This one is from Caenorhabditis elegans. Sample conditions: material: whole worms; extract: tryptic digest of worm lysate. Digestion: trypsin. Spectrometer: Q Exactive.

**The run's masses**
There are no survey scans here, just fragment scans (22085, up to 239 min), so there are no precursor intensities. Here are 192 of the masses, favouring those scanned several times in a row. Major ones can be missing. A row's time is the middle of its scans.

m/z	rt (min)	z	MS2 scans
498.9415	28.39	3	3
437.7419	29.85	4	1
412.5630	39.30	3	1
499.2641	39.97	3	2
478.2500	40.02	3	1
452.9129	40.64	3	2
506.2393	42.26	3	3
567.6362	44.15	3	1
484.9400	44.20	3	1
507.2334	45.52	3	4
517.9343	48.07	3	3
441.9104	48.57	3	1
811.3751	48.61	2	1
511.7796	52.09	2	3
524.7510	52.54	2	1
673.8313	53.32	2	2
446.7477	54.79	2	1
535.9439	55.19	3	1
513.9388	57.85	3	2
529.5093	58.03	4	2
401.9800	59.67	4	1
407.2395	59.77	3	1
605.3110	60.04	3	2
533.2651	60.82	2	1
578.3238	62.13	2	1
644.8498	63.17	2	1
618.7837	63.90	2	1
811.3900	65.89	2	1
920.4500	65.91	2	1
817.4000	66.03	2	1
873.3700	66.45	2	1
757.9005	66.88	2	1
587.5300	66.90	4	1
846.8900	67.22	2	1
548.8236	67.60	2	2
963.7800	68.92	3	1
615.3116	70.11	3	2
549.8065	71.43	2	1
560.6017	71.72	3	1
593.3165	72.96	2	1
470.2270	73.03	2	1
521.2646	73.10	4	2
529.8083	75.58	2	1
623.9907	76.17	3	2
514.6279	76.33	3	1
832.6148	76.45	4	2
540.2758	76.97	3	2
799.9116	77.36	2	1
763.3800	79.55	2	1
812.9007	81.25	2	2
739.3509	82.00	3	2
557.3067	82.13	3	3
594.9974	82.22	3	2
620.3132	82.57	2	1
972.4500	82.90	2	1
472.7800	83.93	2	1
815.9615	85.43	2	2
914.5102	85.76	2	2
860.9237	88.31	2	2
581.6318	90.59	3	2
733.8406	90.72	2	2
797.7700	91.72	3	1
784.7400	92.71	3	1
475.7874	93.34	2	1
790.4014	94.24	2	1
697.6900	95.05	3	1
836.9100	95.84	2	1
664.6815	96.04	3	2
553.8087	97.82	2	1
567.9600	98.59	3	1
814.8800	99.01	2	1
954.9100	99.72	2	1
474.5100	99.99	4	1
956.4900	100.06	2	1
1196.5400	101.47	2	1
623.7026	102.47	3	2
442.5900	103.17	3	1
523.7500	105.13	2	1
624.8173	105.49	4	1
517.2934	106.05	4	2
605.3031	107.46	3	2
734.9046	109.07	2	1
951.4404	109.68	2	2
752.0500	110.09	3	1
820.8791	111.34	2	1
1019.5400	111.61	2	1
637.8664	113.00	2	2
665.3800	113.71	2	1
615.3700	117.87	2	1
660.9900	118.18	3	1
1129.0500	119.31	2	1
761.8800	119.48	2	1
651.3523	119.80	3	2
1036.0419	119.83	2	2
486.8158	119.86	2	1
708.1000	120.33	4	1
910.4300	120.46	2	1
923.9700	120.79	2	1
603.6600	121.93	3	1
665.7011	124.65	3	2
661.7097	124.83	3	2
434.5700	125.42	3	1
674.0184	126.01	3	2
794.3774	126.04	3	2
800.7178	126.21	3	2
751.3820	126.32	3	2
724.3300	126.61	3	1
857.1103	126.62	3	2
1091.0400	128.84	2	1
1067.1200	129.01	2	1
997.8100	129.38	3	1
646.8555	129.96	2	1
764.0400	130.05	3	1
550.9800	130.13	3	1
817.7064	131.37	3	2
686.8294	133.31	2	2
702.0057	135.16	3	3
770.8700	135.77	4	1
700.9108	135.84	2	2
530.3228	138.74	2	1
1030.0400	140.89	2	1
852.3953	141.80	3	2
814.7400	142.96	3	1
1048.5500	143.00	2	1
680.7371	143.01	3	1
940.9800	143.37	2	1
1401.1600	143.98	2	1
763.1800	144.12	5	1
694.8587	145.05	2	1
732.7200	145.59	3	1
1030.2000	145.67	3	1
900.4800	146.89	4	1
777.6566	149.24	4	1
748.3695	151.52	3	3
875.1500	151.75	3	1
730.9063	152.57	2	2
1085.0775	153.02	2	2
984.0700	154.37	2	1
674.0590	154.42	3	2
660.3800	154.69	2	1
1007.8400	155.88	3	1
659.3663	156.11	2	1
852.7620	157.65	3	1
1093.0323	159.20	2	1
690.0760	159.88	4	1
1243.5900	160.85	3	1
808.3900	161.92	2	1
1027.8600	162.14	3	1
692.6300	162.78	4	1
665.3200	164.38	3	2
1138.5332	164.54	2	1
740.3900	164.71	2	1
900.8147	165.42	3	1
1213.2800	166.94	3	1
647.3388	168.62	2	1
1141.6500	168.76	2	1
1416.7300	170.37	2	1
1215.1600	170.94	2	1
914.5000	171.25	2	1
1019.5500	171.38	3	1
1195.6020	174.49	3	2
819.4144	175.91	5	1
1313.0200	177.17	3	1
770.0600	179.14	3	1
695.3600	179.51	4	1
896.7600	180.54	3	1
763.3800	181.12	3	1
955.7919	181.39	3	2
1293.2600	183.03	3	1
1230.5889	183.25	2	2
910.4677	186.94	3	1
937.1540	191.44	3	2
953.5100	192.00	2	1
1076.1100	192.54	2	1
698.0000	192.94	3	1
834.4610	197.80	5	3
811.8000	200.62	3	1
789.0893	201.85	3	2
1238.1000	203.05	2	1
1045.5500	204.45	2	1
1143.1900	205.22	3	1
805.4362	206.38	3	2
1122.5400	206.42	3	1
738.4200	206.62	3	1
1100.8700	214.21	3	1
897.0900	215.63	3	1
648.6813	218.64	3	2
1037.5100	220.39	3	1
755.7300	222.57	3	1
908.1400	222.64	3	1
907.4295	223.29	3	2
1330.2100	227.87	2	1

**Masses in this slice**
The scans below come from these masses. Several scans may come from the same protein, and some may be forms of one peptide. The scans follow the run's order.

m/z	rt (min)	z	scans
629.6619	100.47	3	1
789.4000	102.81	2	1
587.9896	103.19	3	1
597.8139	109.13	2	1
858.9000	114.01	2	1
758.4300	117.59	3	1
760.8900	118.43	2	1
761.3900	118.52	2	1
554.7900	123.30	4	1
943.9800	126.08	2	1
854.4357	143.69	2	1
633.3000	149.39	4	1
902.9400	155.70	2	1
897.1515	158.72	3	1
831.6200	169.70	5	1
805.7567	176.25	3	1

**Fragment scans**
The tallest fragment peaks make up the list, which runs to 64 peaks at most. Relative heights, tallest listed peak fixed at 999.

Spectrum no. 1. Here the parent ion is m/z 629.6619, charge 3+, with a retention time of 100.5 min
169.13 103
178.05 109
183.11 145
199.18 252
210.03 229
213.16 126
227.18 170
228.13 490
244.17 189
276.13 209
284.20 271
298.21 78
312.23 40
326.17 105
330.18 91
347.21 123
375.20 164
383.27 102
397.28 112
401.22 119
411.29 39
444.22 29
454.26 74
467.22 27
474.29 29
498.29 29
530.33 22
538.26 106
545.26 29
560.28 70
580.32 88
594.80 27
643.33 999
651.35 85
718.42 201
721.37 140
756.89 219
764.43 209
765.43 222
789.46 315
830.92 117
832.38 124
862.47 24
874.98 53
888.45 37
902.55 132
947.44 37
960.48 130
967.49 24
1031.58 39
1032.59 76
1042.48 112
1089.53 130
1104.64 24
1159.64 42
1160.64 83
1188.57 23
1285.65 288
Top candidate: LNFAGVPVEKLDEC(cam)APK
Match confidence: 0.99
Competing matches: none close
Source protein: Uncharacterized protein C05D11.1 (C05D11.1, P48053)
Interpreted peaks:
m/z 643.33: y11++
m/z 228.13: b2
m/z 1285.65: y11
m/z 756.89: y14++
m/z 276.13: FAG internal
m/z 244.17: y2
m/z 375.20: b3
m/z 721.37: y13++
m/z 960.48: y8
m/z 1089.53: y9
m/z 832.38: y7
m/z 347.21: a3
m/z 326.17: PVE internal
m/z 454.26: PVEK internal
m/z 545.26: y9++
m/z 594.80: y10++
Probable second peptide in the scan: LIVTHEAPISSGFGAEIASTVQKR [z=4] - b2 227.18, y6 718.42, b7 764.43, y7 789.46, y8 902.55, y9 1031.58, y11 1159.64

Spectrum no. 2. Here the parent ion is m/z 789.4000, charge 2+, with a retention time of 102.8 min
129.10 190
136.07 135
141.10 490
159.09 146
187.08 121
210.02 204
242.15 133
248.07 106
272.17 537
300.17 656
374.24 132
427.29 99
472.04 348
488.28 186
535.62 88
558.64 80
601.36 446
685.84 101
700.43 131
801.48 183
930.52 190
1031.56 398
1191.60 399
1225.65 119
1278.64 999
Top candidate: LWSC(cam)TETVLNGGIK
Match confidence: 0.99
Competing matches: none close
Source protein: Uncharacterized protein C05D11.1 (C05D11.1, P48053)
Interpreted peaks:
m/z 1278.64: y12
m/z 300.17: b2
m/z 272.17: a2
m/z 601.36: y6
m/z 1191.60: y11
m/z 1031.56: y10
m/z 930.52: y9
m/z 129.10: y1-H2O
m/z 488.28: y5
m/z 801.48: y8
m/z 159.09: immonium W
m/z 374.24: y4
m/z 700.43: y7
m/z 248.07: SC(cam) internal

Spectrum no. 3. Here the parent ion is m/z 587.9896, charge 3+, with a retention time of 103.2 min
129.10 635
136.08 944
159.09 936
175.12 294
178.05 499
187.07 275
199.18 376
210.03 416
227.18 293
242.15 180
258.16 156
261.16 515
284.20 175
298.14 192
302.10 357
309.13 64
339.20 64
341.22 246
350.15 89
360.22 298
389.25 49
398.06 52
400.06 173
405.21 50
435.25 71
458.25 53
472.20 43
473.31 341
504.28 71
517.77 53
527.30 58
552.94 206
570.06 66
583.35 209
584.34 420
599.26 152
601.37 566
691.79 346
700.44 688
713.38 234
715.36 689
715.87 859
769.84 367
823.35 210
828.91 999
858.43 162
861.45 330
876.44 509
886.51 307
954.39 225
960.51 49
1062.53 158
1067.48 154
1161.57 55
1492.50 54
Top candidate: LKSEPASYWVQLVNK
Match confidence: 0.99
Competing matches: none close
Source protein: Uncharacterized protein C05D11.1 (C05D11.1, P48053)
Interpreted peaks:
m/z 136.08: immonium Y
m/z 159.09: immonium W
m/z 700.44: y6
m/z 129.10: y1-H2O
m/z 601.37: y5
m/z 261.16: y2
m/z 876.44: b8
m/z 584.34: y5-NH3
m/z 473.31: y4
m/z 886.51: y7
m/z 360.22: y3
m/z 341.22: VQL internal
m/z 713.38: b7
m/z 298.14: EPA internal
m/z 858.43: b8-H2O
m/z 1062.53: b9
m/z 435.25: y7-NH3++
m/z 527.30: WVQL internal
m/z 458.25: b4

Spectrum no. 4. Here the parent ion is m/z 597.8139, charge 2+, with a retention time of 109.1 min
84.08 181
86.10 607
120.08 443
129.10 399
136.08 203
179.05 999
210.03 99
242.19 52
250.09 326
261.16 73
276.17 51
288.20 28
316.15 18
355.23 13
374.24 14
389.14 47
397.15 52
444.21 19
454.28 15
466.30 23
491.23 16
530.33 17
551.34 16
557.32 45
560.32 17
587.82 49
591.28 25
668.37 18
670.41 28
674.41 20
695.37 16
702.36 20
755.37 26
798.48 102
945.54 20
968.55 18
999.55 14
Top candidate: IKISDLQFAC(cam)
Match confidence: 0.99
Competing matches: none close
Source protein: Uncharacterized protein C05D11.1 (C05D11.1, P48053)
Interpreted peaks:
m/z 179.05: y1
m/z 86.10: immonium L/I
m/z 120.08: immonium F
m/z 250.09: y2
m/z 84.08: immonium K-NH3
m/z 798.48: b7
m/z 242.19: b2
m/z 397.15: y3
m/z 557.32: b5
m/z 670.41: b6
m/z 945.54: b8
m/z 444.21: SDLQ internal
m/z 316.15: ISD internal
m/z 999.55: b9-NH3

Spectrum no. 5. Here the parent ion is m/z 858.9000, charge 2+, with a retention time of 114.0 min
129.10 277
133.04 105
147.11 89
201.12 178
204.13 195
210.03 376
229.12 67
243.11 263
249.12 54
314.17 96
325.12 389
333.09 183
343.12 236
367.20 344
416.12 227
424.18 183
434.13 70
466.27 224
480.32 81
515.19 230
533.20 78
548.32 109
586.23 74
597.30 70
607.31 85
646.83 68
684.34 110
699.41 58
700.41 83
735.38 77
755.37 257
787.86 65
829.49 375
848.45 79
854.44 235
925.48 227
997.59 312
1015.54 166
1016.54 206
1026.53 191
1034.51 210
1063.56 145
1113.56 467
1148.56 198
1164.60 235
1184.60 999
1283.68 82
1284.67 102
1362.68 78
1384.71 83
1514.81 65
Top candidate: DGC(cam)TVASTAVASMVYGK
Match confidence: 0.99
Competing matches: none close
Source protein: Uncharacterized protein C05D11.1 (C05D11.1, P48053)
Interpreted peaks:
m/z 1184.60: y12
m/z 1113.56: y11
m/z 367.20: y3
m/z 129.10: y1-H2O
m/z 755.37: y7
m/z 854.44: y8
m/z 515.19: b5-H2O
m/z 925.48: y9
m/z 416.12: b4-H2O
m/z 466.27: y4
m/z 204.13: y2
m/z 1026.53: y10
m/z 333.09: b3
m/z 201.12: TV internal
m/z 684.34: y6
m/z 133.04: immonium C(cam)
m/z 147.11: y1
m/z 1384.71: y14
m/z 1283.68: y13
m/z 533.20: b5
m/z 586.23: b6-H2O
m/z 597.30: y5
m/z 434.13: b4

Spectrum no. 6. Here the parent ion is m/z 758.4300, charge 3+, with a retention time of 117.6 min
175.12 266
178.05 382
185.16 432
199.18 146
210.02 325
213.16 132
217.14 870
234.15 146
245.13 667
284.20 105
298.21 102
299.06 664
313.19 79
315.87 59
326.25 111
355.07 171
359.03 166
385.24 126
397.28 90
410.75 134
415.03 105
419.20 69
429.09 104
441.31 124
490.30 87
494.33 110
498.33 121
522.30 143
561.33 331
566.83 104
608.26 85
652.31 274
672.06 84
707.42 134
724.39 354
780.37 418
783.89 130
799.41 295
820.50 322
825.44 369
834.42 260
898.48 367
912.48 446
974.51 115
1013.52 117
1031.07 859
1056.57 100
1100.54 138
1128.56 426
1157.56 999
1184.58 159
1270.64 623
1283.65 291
Top candidate: VLPGVRPTVLISESTYATTIR
Match confidence: 0.90
Competing matches: none close
Source protein: Integrator complex subunit 11 (ints-11, Q9U3K2)
Interpreted peaks:
m/z 1031.07: y19++
m/z 912.48: y8
m/z 185.16: a2
m/z 1128.56: y10
m/z 825.44: y7
m/z 724.39: y6
m/z 561.33: y5
m/z 820.50: b8
m/z 175.12: y1
m/z 410.75: b8++
m/z 213.16: b2
m/z 326.25: VLI internal
m/z 490.30: y4

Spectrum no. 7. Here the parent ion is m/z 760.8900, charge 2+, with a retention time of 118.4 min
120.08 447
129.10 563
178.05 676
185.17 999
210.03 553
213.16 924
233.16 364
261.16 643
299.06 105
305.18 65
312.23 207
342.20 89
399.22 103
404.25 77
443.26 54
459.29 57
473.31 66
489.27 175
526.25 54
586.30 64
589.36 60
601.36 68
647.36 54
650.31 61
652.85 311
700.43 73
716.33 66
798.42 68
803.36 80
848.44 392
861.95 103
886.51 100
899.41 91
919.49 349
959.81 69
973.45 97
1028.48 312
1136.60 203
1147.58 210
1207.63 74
Relative to scan 3, the neutral mass is about 241.18 Da lighter. Recurring here: that scan's y4, y5, y6 and y7.
Top candidate: SEPASYWVQLVNK
Match confidence: 0.99
Competing matches: none close
Source protein: Uncharacterized protein C05D11.1 (C05D11.1, P48053)
Interpreted peaks:
m/z 129.10: y1-H2O
m/z 652.85: y11++
m/z 1136.60: y9
m/z 886.51: y7
m/z 342.20: y6-NH3++
m/z 1207.63: y10
m/z 700.43: y6
m/z 601.36: y5
m/z 473.31: y4

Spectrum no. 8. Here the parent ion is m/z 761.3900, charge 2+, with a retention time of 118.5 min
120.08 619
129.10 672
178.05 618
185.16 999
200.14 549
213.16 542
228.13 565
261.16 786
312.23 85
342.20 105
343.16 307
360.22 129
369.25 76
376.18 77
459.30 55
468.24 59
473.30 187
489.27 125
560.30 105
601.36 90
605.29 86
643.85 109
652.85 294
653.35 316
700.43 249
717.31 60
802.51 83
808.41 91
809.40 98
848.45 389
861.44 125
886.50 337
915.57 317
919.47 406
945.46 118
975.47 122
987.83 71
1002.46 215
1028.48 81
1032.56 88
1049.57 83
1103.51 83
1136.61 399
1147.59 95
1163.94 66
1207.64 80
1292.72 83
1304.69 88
Top candidate: SEPASYWVQLVNK at M+1
Match confidence: 0.99
Competing matches: none close
Source protein: Uncharacterized protein C05D11.1 (C05D11.1, P48053)
Interpreted peaks:
m/z 261.16: y2
m/z 129.10: y1-H2O
m/z 1136.61: y9
m/z 886.50: y7
m/z 653.35: y11++ M+1
m/z 652.85: y11++
m/z 700.43: y6
m/z 473.30: y4
m/z 360.22: y3
m/z 643.85: y11-H2O++
m/z 560.30: y9-NH3++
m/z 342.20: y6-NH3++
m/z 601.36: y5
m/z 1304.69: y11
m/z 1032.56: y8-NH3
m/z 1049.57: y8
m/z 1207.64: y10

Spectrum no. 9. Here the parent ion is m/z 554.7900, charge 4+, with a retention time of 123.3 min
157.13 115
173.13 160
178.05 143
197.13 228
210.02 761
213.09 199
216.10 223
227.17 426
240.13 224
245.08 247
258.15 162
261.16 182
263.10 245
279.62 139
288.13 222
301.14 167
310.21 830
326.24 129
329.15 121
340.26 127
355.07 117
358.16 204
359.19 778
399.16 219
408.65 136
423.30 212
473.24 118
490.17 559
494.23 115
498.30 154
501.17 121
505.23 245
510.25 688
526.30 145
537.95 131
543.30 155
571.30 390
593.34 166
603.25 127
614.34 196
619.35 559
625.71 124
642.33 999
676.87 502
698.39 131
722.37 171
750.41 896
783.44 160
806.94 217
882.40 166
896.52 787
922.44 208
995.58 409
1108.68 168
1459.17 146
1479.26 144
Top candidate: NTNC(cam)ILFDELVLEKLHEK at M+1
Match confidence: 0.99
Competing matches: none close
Source protein: Uncharacterized protein C05D11.1 (C05D11.1, P48053)
Interpreted peaks:
m/z 750.41: y12++
m/z 896.52: y7
m/z 490.17: b4
m/z 676.87: y11++
m/z 995.58: y8
m/z 505.23: LFDE internal
m/z 216.10: b2
m/z 806.94: y13++
m/z 358.16: DEL internal
m/z 1108.68: y9
m/z 258.15: y2-H2O
m/z 783.44: y6
m/z 498.30: y8++
m/z 526.30: y4
m/z 326.24: LVL internal
m/z 603.25: b5

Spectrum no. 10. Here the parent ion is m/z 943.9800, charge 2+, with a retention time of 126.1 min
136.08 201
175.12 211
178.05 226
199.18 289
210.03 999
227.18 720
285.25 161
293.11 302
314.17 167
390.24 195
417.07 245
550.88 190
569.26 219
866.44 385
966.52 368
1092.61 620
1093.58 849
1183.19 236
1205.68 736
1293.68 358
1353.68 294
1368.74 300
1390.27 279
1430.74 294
Top candidate: DLIDHSIQVGVSGLYDR
Match confidence: 0.90
Competing matches: none close
Source protein: Uncharacterized protein C05D11.1 (C05D11.1, P48053)
Interpreted peaks:
m/z 866.44: y8
m/z 1293.68: y12
m/z 1430.74: y13
m/z 175.12: y1
m/z 136.08: immonium Y

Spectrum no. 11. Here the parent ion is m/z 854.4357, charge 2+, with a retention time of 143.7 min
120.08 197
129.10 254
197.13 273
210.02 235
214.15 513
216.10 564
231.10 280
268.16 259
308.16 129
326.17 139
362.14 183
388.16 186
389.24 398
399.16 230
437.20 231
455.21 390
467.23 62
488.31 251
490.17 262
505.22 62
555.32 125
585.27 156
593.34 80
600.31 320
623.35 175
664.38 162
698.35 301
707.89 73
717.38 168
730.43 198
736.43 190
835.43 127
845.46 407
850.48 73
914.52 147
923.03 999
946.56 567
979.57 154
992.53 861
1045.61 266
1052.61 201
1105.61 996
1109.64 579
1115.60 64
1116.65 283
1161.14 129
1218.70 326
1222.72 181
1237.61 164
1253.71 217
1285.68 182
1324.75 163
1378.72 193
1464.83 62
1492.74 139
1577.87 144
Top candidate: NTNC(cam)ILFDELVLEK
Match confidence: 0.99
Competing matches: none close
Source protein: Uncharacterized protein C05D11.1 (C05D11.1, P48053)
Interpreted peaks:
m/z 1105.61: y9
m/z 992.53: y8
m/z 216.10: b2
m/z 845.46: y7
m/z 389.24: y3
m/z 1218.70: y10
m/z 490.17: b4
m/z 129.10: y1-H2O
m/z 488.31: y4
m/z 730.43: y6
m/z 120.08: immonium F
m/z 1378.72: y11
m/z 388.16: NC(cam)I internal

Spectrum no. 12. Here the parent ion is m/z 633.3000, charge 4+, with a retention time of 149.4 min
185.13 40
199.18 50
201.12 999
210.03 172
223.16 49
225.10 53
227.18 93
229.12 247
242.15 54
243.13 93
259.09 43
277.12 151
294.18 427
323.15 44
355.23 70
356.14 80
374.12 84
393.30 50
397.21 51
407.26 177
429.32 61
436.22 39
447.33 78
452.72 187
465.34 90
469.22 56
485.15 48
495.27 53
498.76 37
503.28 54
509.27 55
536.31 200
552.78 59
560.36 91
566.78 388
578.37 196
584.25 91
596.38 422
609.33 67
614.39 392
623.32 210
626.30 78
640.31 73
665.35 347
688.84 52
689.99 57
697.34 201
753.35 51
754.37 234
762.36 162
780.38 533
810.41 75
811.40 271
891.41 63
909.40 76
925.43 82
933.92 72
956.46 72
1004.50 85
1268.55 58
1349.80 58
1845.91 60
Top candidate: DIMSHIIGHQLFDNEDEELFK
Match confidence: 0.99
Competing matches: none close
Source protein: Uncharacterized protein C05D11.1 (C05D11.1, P48053)
Interpreted peaks:
m/z 201.12: a2
m/z 780.38: y6
m/z 294.18: y2
m/z 566.78: b10++
m/z 665.35: y5
m/z 811.40: b14++
m/z 229.12: b2
m/z 754.37: b13++
m/z 623.32: b11++
m/z 697.34: b6
m/z 536.31: y4
m/z 407.26: y3
m/z 227.18: II internal
m/z 243.13: EL internal
m/z 584.25: b5
m/z 1004.50: b9
m/z 374.12: EDE internal
m/z 356.14: MSH internal
m/z 810.41: b7
m/z 891.41: y7-H2O
m/z 1268.55: y10-NH3
m/z 469.22: IMSH internal
m/z 242.15: QL internal
m/z 225.10: SH internal
m/z 199.18: II-CO internal
m/z 323.15: GHQ internal
m/z 259.09: EE internal

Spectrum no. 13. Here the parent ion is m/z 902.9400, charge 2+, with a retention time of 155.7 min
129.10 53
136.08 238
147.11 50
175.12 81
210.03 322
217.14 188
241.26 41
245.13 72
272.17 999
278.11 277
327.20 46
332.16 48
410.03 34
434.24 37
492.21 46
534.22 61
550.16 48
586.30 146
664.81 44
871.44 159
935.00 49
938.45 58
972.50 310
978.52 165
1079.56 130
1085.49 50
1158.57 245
Top candidate: MLSSDLWTWVQADPR
Match confidence: 0.99
Competing matches: none close
Source protein: Uncharacterized protein C05D11.1 (C05D11.1, P48053)
Interpreted peaks:
m/z 272.17: y2
m/z 972.50: y8
m/z 1158.57: y9
m/z 217.14: a2
m/z 871.44: y7
m/z 586.30: y5
m/z 175.12: y1
m/z 245.13: b2
m/z 534.22: b5
m/z 332.16: b3

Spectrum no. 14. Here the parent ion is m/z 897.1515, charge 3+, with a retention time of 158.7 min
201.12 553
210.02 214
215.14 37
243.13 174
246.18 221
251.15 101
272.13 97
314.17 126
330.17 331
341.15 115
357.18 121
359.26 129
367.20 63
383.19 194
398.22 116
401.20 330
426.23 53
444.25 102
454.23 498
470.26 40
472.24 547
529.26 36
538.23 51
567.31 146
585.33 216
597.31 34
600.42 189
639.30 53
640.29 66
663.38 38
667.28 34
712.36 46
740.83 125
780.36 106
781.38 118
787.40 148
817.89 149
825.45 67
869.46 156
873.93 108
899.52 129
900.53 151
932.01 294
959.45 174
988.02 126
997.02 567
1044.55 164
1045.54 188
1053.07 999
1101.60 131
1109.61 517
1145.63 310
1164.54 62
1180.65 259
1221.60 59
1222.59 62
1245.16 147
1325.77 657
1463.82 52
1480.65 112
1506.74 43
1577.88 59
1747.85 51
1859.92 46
Top candidate: SLEAAILENTANHPSAELLDQLIVK
Match confidence: 0.90
Competing matches: none close
Source protein: Uncharacterized protein C05D11.1 (C05D11.1, P48053)
Interpreted peaks:
m/z 1053.07: y19++
m/z 1325.77: y12
m/z 201.12: b2
m/z 472.24: b5
m/z 1109.61: y20++
m/z 454.23: b5-H2O
m/z 330.17: b3
m/z 401.20: b4
m/z 932.01: y17++
m/z 1180.65: y22++
m/z 246.18: y2
m/z 585.33: b6
m/z 383.19: b4-H2O
m/z 600.42: y5
m/z 1045.54: b20++
m/z 243.13: LE internal
m/z 1044.55: y19-NH3++
m/z 1245.16: y23++
m/z 567.31: b6-H2O
m/z 359.26: y3
m/z 314.17: LEA internal
m/z 988.02: b19++
m/z 357.18: LEN internal
m/z 444.25: a5
m/z 272.13: EAA internal
m/z 470.26: ILEN internal
m/z 663.38: y12++
m/z 215.14: LE-CO internal

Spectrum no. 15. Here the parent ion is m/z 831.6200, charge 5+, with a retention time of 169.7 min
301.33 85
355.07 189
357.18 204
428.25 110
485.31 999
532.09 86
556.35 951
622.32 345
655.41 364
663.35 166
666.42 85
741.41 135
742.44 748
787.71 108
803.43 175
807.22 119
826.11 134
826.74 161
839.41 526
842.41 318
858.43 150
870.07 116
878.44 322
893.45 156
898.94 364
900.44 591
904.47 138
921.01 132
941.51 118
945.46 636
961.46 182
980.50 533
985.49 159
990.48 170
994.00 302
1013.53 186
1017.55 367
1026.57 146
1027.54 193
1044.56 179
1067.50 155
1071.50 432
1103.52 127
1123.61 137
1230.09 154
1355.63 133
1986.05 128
Top candidate: GAVEVAWFAHSPSDLETHSSLHVLFDYLSNTSVAPLQK at M+1
Match confidence: 0.60
Competing matches: none close
Source protein: Uncharacterized protein C05D11.1 (C05D11.1, P48053), if the peptide is right
Interpreted peaks:
m/z 485.31: y4
m/z 556.35: y5
m/z 742.44: y7
m/z 655.41: y6
m/z 357.18: b4
m/z 1027.54: y10-NH3
m/z 1044.56: y10

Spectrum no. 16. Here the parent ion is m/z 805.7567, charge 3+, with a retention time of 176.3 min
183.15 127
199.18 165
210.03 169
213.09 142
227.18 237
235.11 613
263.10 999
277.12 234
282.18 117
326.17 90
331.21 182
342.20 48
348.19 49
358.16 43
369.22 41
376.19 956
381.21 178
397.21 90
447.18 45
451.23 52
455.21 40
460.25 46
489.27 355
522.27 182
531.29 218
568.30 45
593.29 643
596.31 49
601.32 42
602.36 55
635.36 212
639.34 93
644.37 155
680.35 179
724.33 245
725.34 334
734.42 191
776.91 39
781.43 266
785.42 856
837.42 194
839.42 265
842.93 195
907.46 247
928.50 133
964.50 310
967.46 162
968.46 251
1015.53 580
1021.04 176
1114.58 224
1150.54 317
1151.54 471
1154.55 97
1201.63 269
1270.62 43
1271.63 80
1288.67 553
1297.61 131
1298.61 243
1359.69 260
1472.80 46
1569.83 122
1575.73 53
Top candidate: DFILLEDPLASSVSFHIAEGVR
Match confidence: 0.99
Competing matches: none close
Source protein: Uncharacterized protein C05D11.1 (C05D11.1, P48053)
Interpreted peaks:
m/z 263.10: b2
m/z 376.19: b3
m/z 785.42: y15++
m/z 235.11: a2
m/z 1015.53: y9
m/z 1288.67: y12
m/z 489.27: b4
m/z 1201.63: y11
m/z 781.43: y7
m/z 1359.69: y13
m/z 907.46: y17++
m/z 227.18: IL internal
m/z 531.29: y5
m/z 842.93: y16++
m/z 331.21: y3
m/z 680.35: y13++
m/z 199.18: IL-CO internal
m/z 644.37: y6
m/z 213.09: DP internal
m/z 928.50: y8
m/z 1569.83: y15
m/z 282.18: PLA internal
m/z 326.17: DPL internal
m/z 397.21: DPLA internal
m/z 1271.63: y12-NH3
m/z 602.36: b5
m/z 451.23: HIAE internal
m/z 348.19: a3
m/z 460.25: y4
m/z 1472.80: y14
m/z 358.16: LED internal
m/z 601.32: y11++
m/z 369.22: PLAS internal
m/z 455.21: LEDP internal
m/z 776.91: y15-NH3++

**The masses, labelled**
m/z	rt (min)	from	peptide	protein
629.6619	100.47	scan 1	LNFAGVPVEKLDEC(cam)APK	C05D11.1
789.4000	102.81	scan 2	LWSC(cam)TETVLNGGIK	C05D11.1
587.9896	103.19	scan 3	LKSEPASYWVQLVNK	C05D11.1
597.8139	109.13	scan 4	IKISDLQFAC(cam)	C05D11.1
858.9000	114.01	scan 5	DGC(cam)TVASTAVASMVYGK	C05D11.1
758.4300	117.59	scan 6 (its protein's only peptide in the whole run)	VLPGVRPTVLISESTYATTIR	ints-11 (rests on one peptide)
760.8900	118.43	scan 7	SEPASYWVQLVNK	C05D11.1
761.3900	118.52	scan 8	SEPASYWVQLVNK at M+1	C05D11.1
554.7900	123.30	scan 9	NTNC(cam)ILFDELVLEKLHEK at M+1	C05D11.1
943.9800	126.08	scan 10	DLIDHSIQVGVSGLYDR	C05D11.1
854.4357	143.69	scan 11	NTNC(cam)ILFDELVLEK	C05D11.1
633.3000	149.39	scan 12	DIMSHIIGHQLFDNEDEELFK	C05D11.1
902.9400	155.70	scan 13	MLSSDLWTWVQADPR	C05D11.1
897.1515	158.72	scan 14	SLEAAILENTANHPSAELLDQLIVK	C05D11.1
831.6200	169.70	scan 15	GAVEVAWFAHSPSDLETHSSLHVLFDYLSNTSVAPLQK at M+1 (uncertain)	C05D11.1, if the peptide is right
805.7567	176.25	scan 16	DFILLEDPLASSVSFHIAEGVR	C05D11.1

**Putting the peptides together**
- Scans 1, 2, 3, 4, 5, 7, 8, 9, 10, 11, 12, 13, 14 and 16: 13 peptides of Uncharacterized protein C05D11.1 (C05D11.1, P48053). These scans cover residues 6-19, 312-333, 338-354, 396-416, 428-442, 489-513, 608-624, 675-709, 752-766 and 986-995 of its 995 residues. Scan 15 may belong here too.